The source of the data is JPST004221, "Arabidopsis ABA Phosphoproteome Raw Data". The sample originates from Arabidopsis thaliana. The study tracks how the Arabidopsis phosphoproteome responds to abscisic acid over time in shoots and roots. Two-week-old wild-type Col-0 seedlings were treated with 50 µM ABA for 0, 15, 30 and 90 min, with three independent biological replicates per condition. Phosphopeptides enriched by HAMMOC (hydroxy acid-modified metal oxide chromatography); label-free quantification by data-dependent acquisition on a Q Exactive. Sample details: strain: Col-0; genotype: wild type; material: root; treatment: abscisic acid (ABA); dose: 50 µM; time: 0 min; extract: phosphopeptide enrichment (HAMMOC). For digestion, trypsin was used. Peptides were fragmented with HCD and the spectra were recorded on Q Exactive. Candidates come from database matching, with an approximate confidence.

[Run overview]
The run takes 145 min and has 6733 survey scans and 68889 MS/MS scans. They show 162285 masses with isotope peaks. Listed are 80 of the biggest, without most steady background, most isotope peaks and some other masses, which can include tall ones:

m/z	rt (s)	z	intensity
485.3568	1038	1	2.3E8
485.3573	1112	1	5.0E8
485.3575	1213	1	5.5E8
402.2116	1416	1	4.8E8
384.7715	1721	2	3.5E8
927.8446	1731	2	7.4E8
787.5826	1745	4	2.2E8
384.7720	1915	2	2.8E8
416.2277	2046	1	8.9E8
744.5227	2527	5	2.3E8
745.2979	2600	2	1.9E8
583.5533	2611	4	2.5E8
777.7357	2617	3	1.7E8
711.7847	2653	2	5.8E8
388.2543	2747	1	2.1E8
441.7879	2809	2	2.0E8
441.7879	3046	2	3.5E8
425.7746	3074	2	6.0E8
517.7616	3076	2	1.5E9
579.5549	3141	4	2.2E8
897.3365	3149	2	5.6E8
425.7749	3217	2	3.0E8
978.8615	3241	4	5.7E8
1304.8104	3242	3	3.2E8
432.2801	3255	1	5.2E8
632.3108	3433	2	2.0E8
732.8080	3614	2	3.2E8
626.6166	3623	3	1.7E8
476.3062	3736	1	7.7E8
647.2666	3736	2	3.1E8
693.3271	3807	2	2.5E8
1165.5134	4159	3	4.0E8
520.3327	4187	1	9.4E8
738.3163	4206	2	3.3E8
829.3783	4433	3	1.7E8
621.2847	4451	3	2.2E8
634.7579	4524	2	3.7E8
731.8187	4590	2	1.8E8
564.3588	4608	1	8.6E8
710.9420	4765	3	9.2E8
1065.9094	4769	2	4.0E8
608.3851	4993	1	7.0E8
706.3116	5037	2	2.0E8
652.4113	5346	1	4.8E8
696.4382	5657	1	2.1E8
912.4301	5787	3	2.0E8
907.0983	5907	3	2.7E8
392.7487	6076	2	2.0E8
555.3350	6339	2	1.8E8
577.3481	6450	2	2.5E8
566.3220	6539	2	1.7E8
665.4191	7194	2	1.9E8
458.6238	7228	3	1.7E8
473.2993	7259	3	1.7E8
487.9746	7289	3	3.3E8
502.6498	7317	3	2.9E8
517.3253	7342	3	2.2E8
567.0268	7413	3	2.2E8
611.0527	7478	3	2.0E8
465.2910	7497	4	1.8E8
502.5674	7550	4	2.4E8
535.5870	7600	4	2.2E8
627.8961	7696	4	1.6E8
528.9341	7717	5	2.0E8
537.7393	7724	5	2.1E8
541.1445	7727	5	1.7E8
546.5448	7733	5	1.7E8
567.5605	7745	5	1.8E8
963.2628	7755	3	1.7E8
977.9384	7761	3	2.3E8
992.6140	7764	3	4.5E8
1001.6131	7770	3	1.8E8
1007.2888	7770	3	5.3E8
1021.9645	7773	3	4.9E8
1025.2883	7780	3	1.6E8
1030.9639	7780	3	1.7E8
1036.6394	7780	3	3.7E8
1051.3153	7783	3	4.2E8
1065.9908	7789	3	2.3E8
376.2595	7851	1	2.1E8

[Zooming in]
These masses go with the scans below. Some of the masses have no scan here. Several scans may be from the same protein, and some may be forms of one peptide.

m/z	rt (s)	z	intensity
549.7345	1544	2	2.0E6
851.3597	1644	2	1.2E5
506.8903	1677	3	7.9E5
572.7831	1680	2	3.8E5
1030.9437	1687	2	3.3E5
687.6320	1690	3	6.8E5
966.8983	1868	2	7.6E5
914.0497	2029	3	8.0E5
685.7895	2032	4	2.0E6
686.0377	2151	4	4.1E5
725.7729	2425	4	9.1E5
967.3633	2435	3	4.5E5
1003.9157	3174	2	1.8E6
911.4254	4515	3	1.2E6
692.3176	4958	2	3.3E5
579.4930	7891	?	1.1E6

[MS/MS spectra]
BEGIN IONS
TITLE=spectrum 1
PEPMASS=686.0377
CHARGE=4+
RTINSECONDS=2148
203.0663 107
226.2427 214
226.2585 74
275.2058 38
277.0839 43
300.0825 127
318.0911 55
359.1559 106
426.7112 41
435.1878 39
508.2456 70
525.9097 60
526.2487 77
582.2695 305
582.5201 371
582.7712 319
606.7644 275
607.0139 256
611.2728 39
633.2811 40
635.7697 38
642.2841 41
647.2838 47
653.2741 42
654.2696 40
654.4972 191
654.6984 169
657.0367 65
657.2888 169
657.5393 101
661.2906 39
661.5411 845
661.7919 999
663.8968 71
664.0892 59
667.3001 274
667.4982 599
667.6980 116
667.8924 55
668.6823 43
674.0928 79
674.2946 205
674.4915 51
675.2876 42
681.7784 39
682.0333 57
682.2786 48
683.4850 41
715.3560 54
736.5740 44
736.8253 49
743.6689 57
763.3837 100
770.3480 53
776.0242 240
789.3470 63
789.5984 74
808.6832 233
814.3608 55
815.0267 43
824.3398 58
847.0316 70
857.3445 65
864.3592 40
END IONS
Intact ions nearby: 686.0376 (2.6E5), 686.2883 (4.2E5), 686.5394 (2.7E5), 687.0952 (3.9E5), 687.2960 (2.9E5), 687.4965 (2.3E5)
Call: DSDPPRNSTDTDKS(ph)EYHDLKPEGG picked at isotope +1 [25%]; alternatively DSDPPRNST(ph)DTDKSEYHDLKPEGG picked at isotope +1 [20%]; alternatively DSDPPRNSTDT(ph)DKSEYHDLKPEGG picked at isotope +1 [15%]; alternatively DSDPPRNS(ph)TDTDKSEYHDLKPEGG picked at isotope +1 [15%]
Too few site-determining ions to place the modification firmly.
Source protein: Probable receptor-like protein kinase At5g18500 (At5g18500, Q8LEB6), if the peptide is right
Ion assignments (best match):
203.0663  b2
300.0825  b3-H2O
318.0911  b3
359.1559  y4
426.7112  y8^2
435.1878  b8^2
508.2456  y9^2
661.2906  p-H3PO4^4
661.5411  p-H3PO4^4+i
661.7919  p-H3PO4^4+2i
715.3560  y7

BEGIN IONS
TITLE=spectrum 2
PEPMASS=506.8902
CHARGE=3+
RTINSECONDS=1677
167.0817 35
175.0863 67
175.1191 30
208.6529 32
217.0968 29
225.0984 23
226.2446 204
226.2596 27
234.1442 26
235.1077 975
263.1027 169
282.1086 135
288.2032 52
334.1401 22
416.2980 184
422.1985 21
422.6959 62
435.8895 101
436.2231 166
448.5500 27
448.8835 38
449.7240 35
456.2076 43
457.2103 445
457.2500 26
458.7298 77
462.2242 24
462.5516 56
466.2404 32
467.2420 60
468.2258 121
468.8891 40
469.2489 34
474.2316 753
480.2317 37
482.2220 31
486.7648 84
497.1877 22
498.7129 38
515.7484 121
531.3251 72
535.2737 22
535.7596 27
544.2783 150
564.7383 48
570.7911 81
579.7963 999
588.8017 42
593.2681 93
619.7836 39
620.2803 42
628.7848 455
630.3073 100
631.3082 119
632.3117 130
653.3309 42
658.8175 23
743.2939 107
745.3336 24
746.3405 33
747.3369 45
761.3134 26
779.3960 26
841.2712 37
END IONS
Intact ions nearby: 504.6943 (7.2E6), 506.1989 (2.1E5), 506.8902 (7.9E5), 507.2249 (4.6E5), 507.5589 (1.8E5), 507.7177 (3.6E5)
Call: DFADRS(ph)SEDLRK [55%]; alternatively DFADRSS(ph)EDLRK [45%]
Too few site-determining ions to place the modification firmly.
Source protein: COP1-interacting protein-like protein (At1g72410, F4IDB4)
Ion assignments (best match):
208.6529  y3^2
235.1077  a2
263.1027  b2
334.1401  b3
416.2980  y3
474.2316  p-H3PO4^3
486.7648  y8-H3PO4^2
531.3251  y4
544.2783  y9-H3PO4^2
579.7963  y10-H3PO4^2
593.2681  y9^2
619.7836  y10-H2O^2
620.2803  y10-H2O^2+i
628.7848  y10^2
653.3309  y11-H3PO4^2

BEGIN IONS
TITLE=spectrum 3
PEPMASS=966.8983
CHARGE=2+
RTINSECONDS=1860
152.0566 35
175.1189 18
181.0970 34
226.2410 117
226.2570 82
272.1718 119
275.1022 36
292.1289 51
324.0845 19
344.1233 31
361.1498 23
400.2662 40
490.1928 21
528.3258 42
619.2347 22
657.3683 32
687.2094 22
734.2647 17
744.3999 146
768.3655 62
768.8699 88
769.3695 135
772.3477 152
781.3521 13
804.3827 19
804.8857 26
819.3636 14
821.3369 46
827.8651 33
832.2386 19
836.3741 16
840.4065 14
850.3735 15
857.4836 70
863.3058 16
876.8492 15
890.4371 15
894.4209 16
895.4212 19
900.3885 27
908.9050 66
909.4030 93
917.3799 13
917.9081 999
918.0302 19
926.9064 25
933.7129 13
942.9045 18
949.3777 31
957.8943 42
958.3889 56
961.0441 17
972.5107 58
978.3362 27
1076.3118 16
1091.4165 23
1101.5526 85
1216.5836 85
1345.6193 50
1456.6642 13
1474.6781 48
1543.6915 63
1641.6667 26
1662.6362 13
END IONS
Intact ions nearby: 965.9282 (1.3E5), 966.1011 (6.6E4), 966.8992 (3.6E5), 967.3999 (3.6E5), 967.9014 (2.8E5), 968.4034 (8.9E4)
Call: YQS(ph)EEDEDISEQKPR [99%]
Source protein: COP1-interacting protein-like protein (At1g72410, F4IDB4)
Ion assignments:
175.1189  y1
272.1718  y2
275.1022  b2-NH3
292.1289  b2
361.1498  b3-H3PO4
400.2662  y3
490.1928  b4-H3PO4
528.3258  y4
619.2347  b5-H3PO4
657.3683  y5
734.2647  b6-H3PO4
744.3999  y6
772.3477  y13-H3PO4^2
821.3369  y13^2
832.2386  b6
836.3741  y14-H3PO4^2
857.4836  y7
863.3058  b7-H3PO4
876.8492  y14-NH3^2
917.9081  p-H3PO4^2
957.8943  p-H2O^2
958.3889  p-NH3^2
972.5107  y8
978.3362  b8-H3PO4
1076.3118  b8
1091.4165  b9-H3PO4
1101.5526  y9
1216.5836  y10
1345.6193  y11
1456.6642  y12-H2O
1474.6781  y12
1543.6915  y13-H3PO4
1641.6667  y13

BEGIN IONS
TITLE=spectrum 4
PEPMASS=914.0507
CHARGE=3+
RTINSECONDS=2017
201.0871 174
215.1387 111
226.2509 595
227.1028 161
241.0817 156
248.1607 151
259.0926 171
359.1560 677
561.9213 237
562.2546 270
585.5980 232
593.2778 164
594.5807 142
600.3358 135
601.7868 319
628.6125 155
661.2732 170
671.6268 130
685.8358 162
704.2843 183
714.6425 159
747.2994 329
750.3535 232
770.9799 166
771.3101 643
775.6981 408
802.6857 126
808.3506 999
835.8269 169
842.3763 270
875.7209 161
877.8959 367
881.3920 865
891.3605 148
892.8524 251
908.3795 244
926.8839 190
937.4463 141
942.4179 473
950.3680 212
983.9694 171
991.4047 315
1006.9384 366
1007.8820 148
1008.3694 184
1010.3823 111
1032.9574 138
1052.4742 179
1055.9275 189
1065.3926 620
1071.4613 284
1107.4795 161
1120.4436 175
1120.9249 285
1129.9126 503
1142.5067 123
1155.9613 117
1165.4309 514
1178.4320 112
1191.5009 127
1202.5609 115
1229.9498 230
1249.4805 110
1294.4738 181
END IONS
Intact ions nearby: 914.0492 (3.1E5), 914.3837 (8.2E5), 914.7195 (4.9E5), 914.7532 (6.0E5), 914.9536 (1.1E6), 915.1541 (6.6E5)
Call: DS(ph)DPPRNSTDTDKSEYHDLKPEGG [50%]; alternatively DSDPPRNS(ph)TDTDKSEYHDLKPEGG [5%]
Too few site-determining ions to place the modification firmly.
Source protein: Probable receptor-like protein kinase At5g18500 (At5g18500, Q8LEB6), if the peptide is right
Ion assignments (best match):
359.1560  y4
600.3358  y6
881.3920  p-H3PO4^3
908.3795  p-NH3^3
1142.5067  b20-H3PO4^2
1165.4309  b10
1191.5009  b20^2

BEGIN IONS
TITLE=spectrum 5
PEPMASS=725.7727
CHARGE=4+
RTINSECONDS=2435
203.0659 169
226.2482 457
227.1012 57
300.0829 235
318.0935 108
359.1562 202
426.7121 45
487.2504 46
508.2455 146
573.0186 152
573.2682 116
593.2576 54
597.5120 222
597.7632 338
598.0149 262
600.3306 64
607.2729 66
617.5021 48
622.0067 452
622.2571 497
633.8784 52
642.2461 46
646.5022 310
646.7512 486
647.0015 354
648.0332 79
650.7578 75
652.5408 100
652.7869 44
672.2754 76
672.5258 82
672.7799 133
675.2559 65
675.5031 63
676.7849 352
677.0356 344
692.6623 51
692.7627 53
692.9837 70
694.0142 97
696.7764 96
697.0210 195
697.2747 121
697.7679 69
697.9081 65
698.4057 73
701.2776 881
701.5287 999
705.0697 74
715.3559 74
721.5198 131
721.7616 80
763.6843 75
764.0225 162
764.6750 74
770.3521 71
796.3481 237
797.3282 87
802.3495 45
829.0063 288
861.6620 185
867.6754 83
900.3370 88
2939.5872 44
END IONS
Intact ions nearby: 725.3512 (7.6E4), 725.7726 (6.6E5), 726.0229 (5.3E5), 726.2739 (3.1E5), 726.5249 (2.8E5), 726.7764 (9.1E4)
Call: DSDPPRNS(ph)T(ph)DTDKS(ph)EYHDLKPEGG [35%]; alternatively DSDPPRNS(ph)TDT(ph)DKS(ph)EYHDLKPEGG [35%]; alternatively DSDPPRNST(ph)DT(ph)DKS(ph)EYHDLKPEGG [10%]
Too few site-determining ions to place the modification firmly.
Source protein: Probable receptor-like protein kinase At5g18500 (At5g18500, Q8LEB6), if the peptide is right
Ion assignments (best match):
203.0659  b2
300.0829  b3-H2O
318.0935  b3
359.1562  y4
426.7121  y8^2
487.2504  y5
508.2455  y9^2
600.3306  y6
607.2729  y11-H3PO4^2
646.5022  y21^4
646.7512  y21^4+i
647.0015  y21^4+2i
675.2559  y22^4
675.5031  y22^4+i
701.2776  p-H3PO4^4
701.5287  p-H3PO4^4+i
715.3559  y7
721.5198  p-NH3^4
861.6620  y21^3

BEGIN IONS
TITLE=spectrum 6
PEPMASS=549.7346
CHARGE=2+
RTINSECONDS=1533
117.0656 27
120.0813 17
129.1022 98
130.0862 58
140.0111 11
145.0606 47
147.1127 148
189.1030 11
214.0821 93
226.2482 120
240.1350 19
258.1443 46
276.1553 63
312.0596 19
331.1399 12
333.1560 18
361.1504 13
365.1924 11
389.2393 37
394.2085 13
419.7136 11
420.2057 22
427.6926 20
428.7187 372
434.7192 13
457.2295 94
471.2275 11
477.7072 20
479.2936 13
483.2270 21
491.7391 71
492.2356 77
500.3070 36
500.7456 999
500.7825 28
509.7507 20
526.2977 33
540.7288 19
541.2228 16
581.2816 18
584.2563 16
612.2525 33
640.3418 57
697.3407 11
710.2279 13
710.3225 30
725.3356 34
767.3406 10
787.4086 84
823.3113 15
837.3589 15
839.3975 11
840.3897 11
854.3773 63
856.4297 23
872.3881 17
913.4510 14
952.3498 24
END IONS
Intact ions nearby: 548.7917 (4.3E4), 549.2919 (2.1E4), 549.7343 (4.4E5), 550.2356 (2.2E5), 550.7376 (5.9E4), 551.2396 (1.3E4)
Call: SGS(ph)FNHLEK [99%]
Source protein: Probable receptor-like protein kinase At5g18500 (At5g18500, Q8LEB6)
Ion assignments:
117.0656  a2
120.0813  imm(F)
129.1022  y1-H2O
130.0862  y1-NH3
145.0606  b2
147.1127  y1
214.0821  b3-H3PO4
258.1443  y2-H2O
276.1553  y2
312.0596  b3
361.1504  b4-H3PO4
365.1924  int NHL
389.2393  y3
394.2085  y6^2
427.6926  b8-H3PO4^2
428.7187  y7-H3PO4^2
457.2295  y8-H3PO4^2
477.7072  y7^2
500.7456  p-H3PO4^2
526.2977  y4
540.7288  p-H2O^2
541.2228  p-NH3^2
612.2525  b6-H3PO4
640.3418  y5
710.2279  b6
725.3356  b7-H3PO4
787.4086  y6
823.3113  b7
854.3773  b8-H3PO4
856.4297  y7-H3PO4
913.4510  y8-H3PO4
952.3498  b8

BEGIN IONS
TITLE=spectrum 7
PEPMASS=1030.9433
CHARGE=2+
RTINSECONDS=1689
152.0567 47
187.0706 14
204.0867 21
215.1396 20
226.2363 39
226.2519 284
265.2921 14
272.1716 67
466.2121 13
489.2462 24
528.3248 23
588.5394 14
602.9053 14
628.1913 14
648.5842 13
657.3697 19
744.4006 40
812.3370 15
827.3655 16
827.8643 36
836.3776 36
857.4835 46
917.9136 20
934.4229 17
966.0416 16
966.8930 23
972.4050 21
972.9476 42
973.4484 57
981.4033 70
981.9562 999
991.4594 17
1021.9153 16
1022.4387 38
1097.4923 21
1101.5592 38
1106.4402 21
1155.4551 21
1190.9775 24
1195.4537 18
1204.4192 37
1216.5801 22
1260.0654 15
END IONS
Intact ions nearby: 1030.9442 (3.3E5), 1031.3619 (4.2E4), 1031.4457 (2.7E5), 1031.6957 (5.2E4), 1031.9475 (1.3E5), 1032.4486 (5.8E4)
Against scan 3, the neutral mass is about 128.09 Da heavier. The peaks in common include that scan's y2, y4, y5, y6, y7, y9 and y10.
Call: KYQS(ph)EEDEDISEQKPR [99%]
Source protein: COP1-interacting protein-like protein (At1g72410, F4IDB4)
Ion assignments:
272.1716  y2
489.2462  b4-H3PO4
528.3248  y4
657.3697  y5
744.4006  y6
812.3370  y13-H2O^2
836.3776  y14-H3PO4^2
857.4835  y7
917.9136  y15-H3PO4^2
966.8930  y15^2
981.9562  p-H3PO4^2
1022.4387  p-NH3^2
1101.5592  y9
1216.5801  y10

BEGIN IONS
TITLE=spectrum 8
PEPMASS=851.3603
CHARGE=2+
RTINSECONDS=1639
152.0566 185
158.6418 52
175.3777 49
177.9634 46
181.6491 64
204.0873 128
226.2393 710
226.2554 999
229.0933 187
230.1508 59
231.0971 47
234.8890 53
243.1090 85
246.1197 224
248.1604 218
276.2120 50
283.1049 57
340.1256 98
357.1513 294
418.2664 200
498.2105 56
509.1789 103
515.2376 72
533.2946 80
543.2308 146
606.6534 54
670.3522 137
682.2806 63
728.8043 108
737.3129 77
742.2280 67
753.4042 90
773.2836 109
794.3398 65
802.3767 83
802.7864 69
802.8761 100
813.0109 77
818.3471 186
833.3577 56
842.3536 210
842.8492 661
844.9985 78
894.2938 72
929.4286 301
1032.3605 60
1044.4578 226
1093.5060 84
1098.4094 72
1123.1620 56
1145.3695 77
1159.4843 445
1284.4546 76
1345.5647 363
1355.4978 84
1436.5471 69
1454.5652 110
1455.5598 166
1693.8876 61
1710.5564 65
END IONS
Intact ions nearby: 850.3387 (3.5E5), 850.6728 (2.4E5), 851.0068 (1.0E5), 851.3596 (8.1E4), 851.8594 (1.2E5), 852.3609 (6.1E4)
Call: GGNQWDDGSDHDAVTK [99%]
Source protein: PYK10-binding protein 2 (PBP2, O04313)
Ion assignments:
229.0933  b3
230.1508  y2-H2O
243.1090  int NQ
248.1604  y2
340.1256  b4-NH3
357.1513  b4
418.2664  y4
515.2376  a5
533.2946  y5
543.2308  b5
670.3522  y6
728.8043  y13-NH3^2
737.3129  y13^2
773.2836  b7
794.3398  y14^2
842.3536  p-H2O^2
842.8492  p-NH3^2
929.4286  y9
1032.3605  b10
1044.4578  y10
1159.4843  y11
1284.4546  b12
1345.5647  y12
1355.4978  b13
1436.5471  b14-H2O
1454.5652  b14
1455.5598  b14+i

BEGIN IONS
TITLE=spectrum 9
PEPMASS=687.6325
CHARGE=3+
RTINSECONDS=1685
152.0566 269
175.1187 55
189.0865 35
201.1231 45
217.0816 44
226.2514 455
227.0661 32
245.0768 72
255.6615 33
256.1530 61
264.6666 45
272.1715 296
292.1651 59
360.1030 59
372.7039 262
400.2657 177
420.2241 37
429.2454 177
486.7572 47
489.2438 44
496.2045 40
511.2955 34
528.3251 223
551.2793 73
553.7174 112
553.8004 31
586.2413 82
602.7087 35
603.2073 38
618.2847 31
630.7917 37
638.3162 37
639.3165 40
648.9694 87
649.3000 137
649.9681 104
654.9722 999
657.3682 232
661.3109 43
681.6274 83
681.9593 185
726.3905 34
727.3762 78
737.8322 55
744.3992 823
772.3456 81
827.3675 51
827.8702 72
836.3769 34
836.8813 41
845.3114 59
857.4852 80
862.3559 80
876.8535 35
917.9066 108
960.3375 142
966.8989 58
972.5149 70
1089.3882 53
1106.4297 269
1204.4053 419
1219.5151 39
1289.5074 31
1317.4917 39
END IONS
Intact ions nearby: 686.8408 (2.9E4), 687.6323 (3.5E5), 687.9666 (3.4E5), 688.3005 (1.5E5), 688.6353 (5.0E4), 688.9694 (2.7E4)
The same neutral mass as scan 7, in a different charge state and at about the same time. Shared peaks include that scan's y2, y4, y5, y6, y7 and y15^2.
Call: KYQS(ph)EEDEDISEQKPR [99%]
Source protein: COP1-interacting protein-like protein (At1g72410, F4IDB4)
Ion assignments:
175.1187  y1
189.0865  int SE-CO
201.1231  int IS
217.0816  int SE
227.0661  int ED-H2O
245.0768  int ED
256.1530  y4-NH3^2
264.6666  y4^2
272.1715  y2
292.1651  b2
360.1030  int DED
372.7039  y6^2
400.2657  y3
420.2241  b3
429.2454  y7^2
486.7572  y8^2
489.2438  b4-H3PO4
496.2045  b8-H3PO4^2
511.2955  y4-NH3
528.3251  y4
551.2793  y9^2
553.7174  b9-H3PO4^2
602.7087  b9^2
603.2073  b9^2+i
618.2847  b5-H3PO4
654.9722  p-H3PO4^3
657.3682  y5
681.6274  p-H2O^3
681.9593  p-NH3^3
726.3905  y6-H2O
727.3762  y6-NH3
737.8322  y12^2
744.3992  y6
772.3456  y13-H3PO4^2
836.3769  y14-H3PO4^2
836.8813  y14-H3PO4^2+i
845.3114  b6
857.4852  y7
862.3559  b7-H3PO4
876.8535  y14-NH3^2
917.9066  y15-H3PO4^2
960.3375  b7
966.8989  y15^2
972.5149  y8
1089.3882  b8
1106.4297  b9-H3PO4
1204.4053  b9
1219.5151  b10-H3PO4
1317.4917  b10

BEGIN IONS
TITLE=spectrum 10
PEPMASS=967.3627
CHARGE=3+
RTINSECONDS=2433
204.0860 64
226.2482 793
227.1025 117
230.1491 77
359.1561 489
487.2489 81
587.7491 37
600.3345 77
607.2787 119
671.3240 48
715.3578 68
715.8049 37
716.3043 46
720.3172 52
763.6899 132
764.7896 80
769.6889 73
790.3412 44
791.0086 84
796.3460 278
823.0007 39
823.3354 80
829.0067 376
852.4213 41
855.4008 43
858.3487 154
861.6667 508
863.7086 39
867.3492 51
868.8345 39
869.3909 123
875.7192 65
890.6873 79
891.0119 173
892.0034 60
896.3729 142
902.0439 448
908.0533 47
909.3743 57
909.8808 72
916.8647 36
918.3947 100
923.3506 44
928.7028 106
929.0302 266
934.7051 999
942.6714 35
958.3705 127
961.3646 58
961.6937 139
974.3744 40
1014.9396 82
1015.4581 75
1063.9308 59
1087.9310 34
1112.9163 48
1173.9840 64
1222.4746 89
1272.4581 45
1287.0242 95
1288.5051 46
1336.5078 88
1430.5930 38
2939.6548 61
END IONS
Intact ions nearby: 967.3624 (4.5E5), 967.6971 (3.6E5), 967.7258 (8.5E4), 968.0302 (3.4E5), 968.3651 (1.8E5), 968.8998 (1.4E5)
Call: DS(ph)DPPRNS(ph)TDTDKS(ph)EYHDLKPEGG [50%]; alternatively DS(ph)DPPRNST(ph)DTDKS(ph)EYHDLKPEGG [20%]; alternatively DS(ph)DPPRNSTDT(ph)DKS(ph)EYHDLKPEGG [10%]
Too few site-determining ions to place the modification firmly.
Source protein: Probable receptor-like protein kinase At5g18500 (At5g18500, Q8LEB6)
Ion assignments (best match):
359.1561  y4
487.2489  y5
600.3345  y6
607.2787  y11-H3PO4^2
671.3240  y12-H3PO4^2
715.3578  y7
720.3172  y12^2
852.4213  y8
934.7051  p-H3PO4^3
961.3646  p-H2O^3
961.6937  p-NH3^3
1222.4746  b20-H3PO4^2

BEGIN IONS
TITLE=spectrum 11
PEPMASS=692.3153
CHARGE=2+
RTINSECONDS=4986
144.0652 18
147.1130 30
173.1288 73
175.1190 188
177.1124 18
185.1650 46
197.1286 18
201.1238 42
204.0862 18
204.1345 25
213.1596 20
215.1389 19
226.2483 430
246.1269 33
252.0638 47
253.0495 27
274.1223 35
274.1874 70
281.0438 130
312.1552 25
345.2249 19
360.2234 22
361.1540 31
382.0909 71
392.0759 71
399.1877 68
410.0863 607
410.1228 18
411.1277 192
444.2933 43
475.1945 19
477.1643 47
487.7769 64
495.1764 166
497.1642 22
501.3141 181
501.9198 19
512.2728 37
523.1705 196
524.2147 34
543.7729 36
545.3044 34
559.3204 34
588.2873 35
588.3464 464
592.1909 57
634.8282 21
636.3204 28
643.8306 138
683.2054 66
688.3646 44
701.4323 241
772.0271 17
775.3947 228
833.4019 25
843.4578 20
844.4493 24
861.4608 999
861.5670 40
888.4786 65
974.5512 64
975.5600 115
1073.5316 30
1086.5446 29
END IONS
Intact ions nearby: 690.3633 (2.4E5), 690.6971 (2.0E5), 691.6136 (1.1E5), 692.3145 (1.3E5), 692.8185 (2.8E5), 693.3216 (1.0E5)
Call: C(triox)EEIC(cam)LSGGLVR [85%]
Source protein: Large ribosomal subunit protein uL13z (RPL13AA, Q9SFU1) (or a close relative)
Ion assignments:
173.1288  int LS-CO
175.1190  y1
185.1650  int LV-CO
201.1238  int LS
213.1596  int LV
246.1269  int IC(cam)-CO
253.0495  a2
274.1223  int IC(cam)
274.1874  y2
281.0438  b2
361.1540  int C(cam)LS
382.0909  a3
392.0759  b3-H2O
410.0863  b3
444.2933  y4
487.7769  y9^2
495.1764  a4
501.3141  y5
523.1705  b4
588.3464  y6
683.2054  b5
701.4323  y7
843.4578  y8-H2O
861.4608  y8
974.5512  y9

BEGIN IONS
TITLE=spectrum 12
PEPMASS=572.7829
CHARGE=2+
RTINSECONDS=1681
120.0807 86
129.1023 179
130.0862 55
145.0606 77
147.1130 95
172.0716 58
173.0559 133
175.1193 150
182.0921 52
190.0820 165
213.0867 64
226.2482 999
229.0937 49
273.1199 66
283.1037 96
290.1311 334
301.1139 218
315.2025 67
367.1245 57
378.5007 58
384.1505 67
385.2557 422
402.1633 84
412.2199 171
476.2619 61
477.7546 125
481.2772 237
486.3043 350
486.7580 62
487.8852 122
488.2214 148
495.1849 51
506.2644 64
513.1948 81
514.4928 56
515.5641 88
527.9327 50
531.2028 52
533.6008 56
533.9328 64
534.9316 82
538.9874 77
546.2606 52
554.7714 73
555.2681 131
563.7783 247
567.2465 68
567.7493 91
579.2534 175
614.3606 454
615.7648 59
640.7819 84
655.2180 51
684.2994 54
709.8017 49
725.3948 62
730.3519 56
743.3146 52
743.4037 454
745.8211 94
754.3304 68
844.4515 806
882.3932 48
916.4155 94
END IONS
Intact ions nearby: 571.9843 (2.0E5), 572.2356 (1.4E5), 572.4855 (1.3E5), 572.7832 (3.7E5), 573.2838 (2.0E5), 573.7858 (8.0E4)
Call: N(deam)GQTEQTPLR [99%]
Source protein: PYK10-binding protein 2 (PBP2, O04313)
Ion assignments:
145.0606  a2
173.0559  b2
175.1193  y1
273.1199  a3
283.1037  b3-H2O
301.1139  b3
384.1505  b4-H2O
385.2557  y3
402.1633  b4
477.7546  y8-H2O^2
486.3043  y4
486.7580  y8^2
506.2644  y9-H2O^2
513.1948  b5-H2O
531.2028  b5
563.7783  p-H2O^2
614.3606  y5
725.3948  y6-H2O
743.4037  y6
844.4515  y7

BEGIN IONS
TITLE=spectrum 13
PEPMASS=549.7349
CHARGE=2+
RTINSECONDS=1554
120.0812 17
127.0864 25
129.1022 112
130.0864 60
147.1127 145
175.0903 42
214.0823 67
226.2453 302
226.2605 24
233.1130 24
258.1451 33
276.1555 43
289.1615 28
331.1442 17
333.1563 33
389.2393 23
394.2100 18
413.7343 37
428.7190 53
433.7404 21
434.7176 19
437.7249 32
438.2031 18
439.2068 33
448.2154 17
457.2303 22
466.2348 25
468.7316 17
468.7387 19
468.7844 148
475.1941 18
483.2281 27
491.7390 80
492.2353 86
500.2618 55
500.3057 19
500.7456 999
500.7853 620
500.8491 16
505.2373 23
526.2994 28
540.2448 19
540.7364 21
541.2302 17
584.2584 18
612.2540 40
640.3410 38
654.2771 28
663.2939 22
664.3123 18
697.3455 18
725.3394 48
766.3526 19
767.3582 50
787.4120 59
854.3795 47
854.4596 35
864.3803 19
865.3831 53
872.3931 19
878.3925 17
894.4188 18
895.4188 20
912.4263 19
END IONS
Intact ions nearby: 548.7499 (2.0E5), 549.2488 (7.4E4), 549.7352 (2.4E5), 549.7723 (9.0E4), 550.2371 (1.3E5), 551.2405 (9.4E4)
The same precursor as scan 6 and at about the same time. The peaks in common include scan 6's y1, y2, y3, y4, y5, y6 and y6^2.
Call: SGS(ph)FNHLEK [80%]; alternatively S(ph)GSFNHLEK [15%]
Too few site-determining ions to place the modification firmly.
Source protein: Probable receptor-like protein kinase At5g18500 (At5g18500, Q8LEB6)
Ion assignments (best match):
120.0812  imm(F)
129.1022  y1-H2O
130.0864  y1-NH3
147.1127  y1
214.0823  b3-H3PO4
258.1451  y2-H2O
276.1555  y2
389.2393  y3
394.2100  y6^2
428.7190  y7-H3PO4^2
457.2303  y8-H3PO4^2
475.1941  b5-H3PO4
500.7456  p-H3PO4^2
526.2994  y4
612.2540  b6-H3PO4
640.3410  y5
725.3394  b7-H3PO4
787.4120  y6
854.3795  b8-H3PO4

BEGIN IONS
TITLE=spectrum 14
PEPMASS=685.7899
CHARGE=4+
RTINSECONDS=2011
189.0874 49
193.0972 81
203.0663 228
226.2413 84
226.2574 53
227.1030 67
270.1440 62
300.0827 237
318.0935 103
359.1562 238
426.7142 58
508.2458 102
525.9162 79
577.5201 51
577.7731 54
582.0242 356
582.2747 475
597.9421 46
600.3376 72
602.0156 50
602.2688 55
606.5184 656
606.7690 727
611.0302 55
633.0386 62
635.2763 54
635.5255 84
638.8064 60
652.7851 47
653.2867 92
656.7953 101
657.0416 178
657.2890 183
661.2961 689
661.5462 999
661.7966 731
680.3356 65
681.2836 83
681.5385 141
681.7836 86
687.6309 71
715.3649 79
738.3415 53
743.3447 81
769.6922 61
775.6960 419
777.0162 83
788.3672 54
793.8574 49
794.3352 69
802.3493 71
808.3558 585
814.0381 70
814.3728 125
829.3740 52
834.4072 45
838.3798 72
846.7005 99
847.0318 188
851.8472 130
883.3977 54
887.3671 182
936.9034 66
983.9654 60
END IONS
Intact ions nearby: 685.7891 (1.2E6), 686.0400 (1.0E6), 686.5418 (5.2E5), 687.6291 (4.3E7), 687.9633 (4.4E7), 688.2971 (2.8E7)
Call: DSDPPRNS(ph)TDTDKSEYHDLKPEGG [70%]; alternatively DSDPPRNST(ph)DTDKSEYHDLKPEGG [15%]
Too few site-determining ions to place the modification firmly.
Source protein: Probable receptor-like protein kinase At5g18500 (At5g18500, Q8LEB6)
Ion assignments (best match):
203.0663  b2
300.0827  b3-H2O
318.0935  b3
359.1562  y4
426.7142  y8^2
508.2458  y9^2
525.9162  y14^3
597.9421  y16^3
600.3376  y6
606.5184  y21^4
606.7690  y21^4+i
635.2763  y22^4
635.5255  y22^4+i
661.2961  p-H3PO4^4
661.5462  p-H3PO4^4+i
661.7966  p-H3PO4^4+2i
680.3356  y12^2
681.2836  p-H2O^4
681.5385  p-NH3^4
681.7836  p-NH3^4+i
715.3649  y7
788.3672  y14^2
808.3558  y21^3
834.4072  y8-H2O
846.7005  y22^3
847.0318  y22^3+i

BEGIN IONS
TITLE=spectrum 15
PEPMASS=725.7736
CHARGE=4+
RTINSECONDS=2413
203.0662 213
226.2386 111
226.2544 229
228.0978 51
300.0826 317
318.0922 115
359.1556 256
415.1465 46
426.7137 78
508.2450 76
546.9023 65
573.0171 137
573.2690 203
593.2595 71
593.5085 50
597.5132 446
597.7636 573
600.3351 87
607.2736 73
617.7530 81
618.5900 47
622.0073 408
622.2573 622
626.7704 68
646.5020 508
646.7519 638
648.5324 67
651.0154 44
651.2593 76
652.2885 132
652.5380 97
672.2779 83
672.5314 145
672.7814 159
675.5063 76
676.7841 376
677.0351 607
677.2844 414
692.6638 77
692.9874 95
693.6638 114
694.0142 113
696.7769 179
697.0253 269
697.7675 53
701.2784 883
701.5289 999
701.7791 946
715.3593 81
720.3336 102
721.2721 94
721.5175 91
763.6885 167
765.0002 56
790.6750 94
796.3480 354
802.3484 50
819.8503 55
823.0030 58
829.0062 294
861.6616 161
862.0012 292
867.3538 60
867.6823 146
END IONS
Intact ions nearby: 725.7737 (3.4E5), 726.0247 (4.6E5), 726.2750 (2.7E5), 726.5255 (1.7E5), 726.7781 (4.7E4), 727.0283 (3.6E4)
Call: DSDPPRNS(ph)T(ph)DTDKS(ph)EYHDLKPEGG [30%]; alternatively DSDPPRNS(ph)TDT(ph)DKS(ph)EYHDLKPEGG [30%]; alternatively DSDPPRNS(ph)T(ph)DT(ph)DKSEYHDLKPEGG [10%]; alternatively DSDPPRNST(ph)DT(ph)DKS(ph)EYHDLKPEGG [5%]
Too few site-determining ions to place the modification firmly.
Source protein: Probable receptor-like protein kinase At5g18500 (At5g18500, Q8LEB6), if the peptide is right
Ion assignments (best match):
203.0662  b2
300.0826  b3-H2O
318.0922  b3
359.1556  y4
415.1465  b4
426.7137  y8^2
508.2450  y9^2
600.3351  y6
607.2736  y11-H3PO4^2
646.5020  y21^4
646.7519  y21^4+i
701.2784  p-H3PO4^4
701.5289  p-H3PO4^4+i
701.7791  p-H3PO4^4+2i
715.3593  y7
721.2721  p-H2O^4
721.5175  p-NH3^4
861.6616  y21^3
862.0012  y21^3+i

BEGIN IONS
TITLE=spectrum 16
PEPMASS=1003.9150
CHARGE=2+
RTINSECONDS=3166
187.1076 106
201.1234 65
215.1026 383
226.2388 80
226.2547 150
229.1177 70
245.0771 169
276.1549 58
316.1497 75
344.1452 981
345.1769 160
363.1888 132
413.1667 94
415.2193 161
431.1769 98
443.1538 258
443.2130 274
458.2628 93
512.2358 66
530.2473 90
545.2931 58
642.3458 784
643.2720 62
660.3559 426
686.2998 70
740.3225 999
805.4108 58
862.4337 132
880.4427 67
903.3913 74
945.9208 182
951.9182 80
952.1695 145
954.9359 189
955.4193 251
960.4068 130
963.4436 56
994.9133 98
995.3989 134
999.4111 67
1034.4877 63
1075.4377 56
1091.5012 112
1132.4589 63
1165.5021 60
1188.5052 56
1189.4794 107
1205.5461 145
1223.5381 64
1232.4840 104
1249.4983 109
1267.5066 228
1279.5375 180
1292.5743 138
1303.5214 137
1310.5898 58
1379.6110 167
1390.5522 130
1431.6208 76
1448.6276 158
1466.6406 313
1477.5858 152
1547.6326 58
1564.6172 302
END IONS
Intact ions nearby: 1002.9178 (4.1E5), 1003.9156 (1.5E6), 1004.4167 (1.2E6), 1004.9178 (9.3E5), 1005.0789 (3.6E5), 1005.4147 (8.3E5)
Call: VDEVSSSNGGN(deam)GYPS(ph)ISEK [90%]
Source protein: Probable receptor-like protein kinase At5g18500 (At5g18500, Q8LEB6)
Ion assignments:
187.1076  a2
201.1234  int IS
215.1026  b2
229.1177  int EV
245.0771  int DE
276.1549  y2
316.1497  a3
344.1452  b3
345.1769  y3-H2O
363.1888  y3
415.2193  a4
431.1769  int DEVS
443.2130  b4
458.2628  y4-H2O
512.2358  b5-H2O
530.2473  b5
545.2931  y5-H3PO4
642.3458  y6-H3PO4
643.2720  y5
686.2998  b7-H2O
740.3225  y6
805.4108  y7-H3PO4
862.4337  y8-H3PO4
903.3913  y7
954.9359  p-H3PO4^2
960.4068  y8
994.9133  p-H2O^2
995.3989  p-NH3^2
1034.4877  y10-H3PO4
1075.4377  y9
1091.5012  y11-H3PO4
1132.4589  y10
1189.4794  y11
1205.5461  y12-H3PO4
1249.4983  b13-H2O
1267.5066  b13
1292.5743  y13-H3PO4
1303.5214  y12
1379.6110  y14-H3PO4
1390.5522  y13
1466.6406  y15-H3PO4
1477.5858  y14
1564.6172  y15

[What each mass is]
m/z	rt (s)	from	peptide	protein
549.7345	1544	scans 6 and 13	SGS(ph)FNHLEK	At5g18500
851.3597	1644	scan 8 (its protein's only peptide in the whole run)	GGNQWDDGSDHDAVTK	PBP2 (rests on one peptide)
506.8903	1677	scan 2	DFADRS(ph)SEDLRK (site uncertain)	COP1-interacting protein-like protein (F4IDB4)
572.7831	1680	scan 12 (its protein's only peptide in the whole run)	N(deam)GQTEQTPLR	PBP2 (rests on one peptide)
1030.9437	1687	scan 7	KYQS(ph)EEDEDISEQKPR	COP1-interacting protein-like protein (F4IDB4)
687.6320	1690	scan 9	KYQS(ph)EEDEDISEQKPR	COP1-interacting protein-like protein (F4IDB4)
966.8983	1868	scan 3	YQS(ph)EEDEDISEQKPR	COP1-interacting protein-like protein (F4IDB4)
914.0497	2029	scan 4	DS(ph)DPPRNSTDTDKSEYHDLKPEGG (uncertain)	At5g18500, if the peptide is right
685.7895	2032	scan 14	DSDPPRNS(ph)TDTDKSEYHDLKPEGG (site uncertain)	At5g18500
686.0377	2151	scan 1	DSDPPRNSTDTDKS(ph)EYHDLKPEGG picked at isotope +1 (only a guess)	At5g18500, if the peptide is right
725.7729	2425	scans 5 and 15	DSDPPRNS(ph)T(ph)DTDKS(ph)EYHDLKPEGG (only a guess)	At5g18500, if the peptide is right
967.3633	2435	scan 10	DS(ph)DPPRNS(ph)TDTDKS(ph)EYHDLKPEGG (site uncertain)	At5g18500
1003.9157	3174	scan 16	VDEVSSSNGGN(deam)GYPS(ph)ISEK	At5g18500
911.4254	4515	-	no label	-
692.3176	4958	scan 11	C(triox)EEIC(cam)LSGGLVR	RPL13AA (or a close relative)
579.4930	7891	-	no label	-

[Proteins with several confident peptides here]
- Scans 2, 3, 7 and 9: 3 peptides of COP1-interacting protein-like protein (At1g72410, F4IDB4). These scans cover residues 738-753 and 1090-1101 of its 1163 residues.
- Scans 6, 10, 13, 14 and 16: 3 peptides of Probable receptor-like protein kinase At5g18500 (At5g18500, Q8LEB6). These scans cover residues 73-91, 113-121 and 461-484 of its 484 residues. Scans 1, 4, 5 and 15 may belong here too.
- Scans 8 and 12: 2 peptides of PYK10-binding protein 2 (PBP2, O04313). These scans cover residues 12-27 and 47-56 of its 296 residues.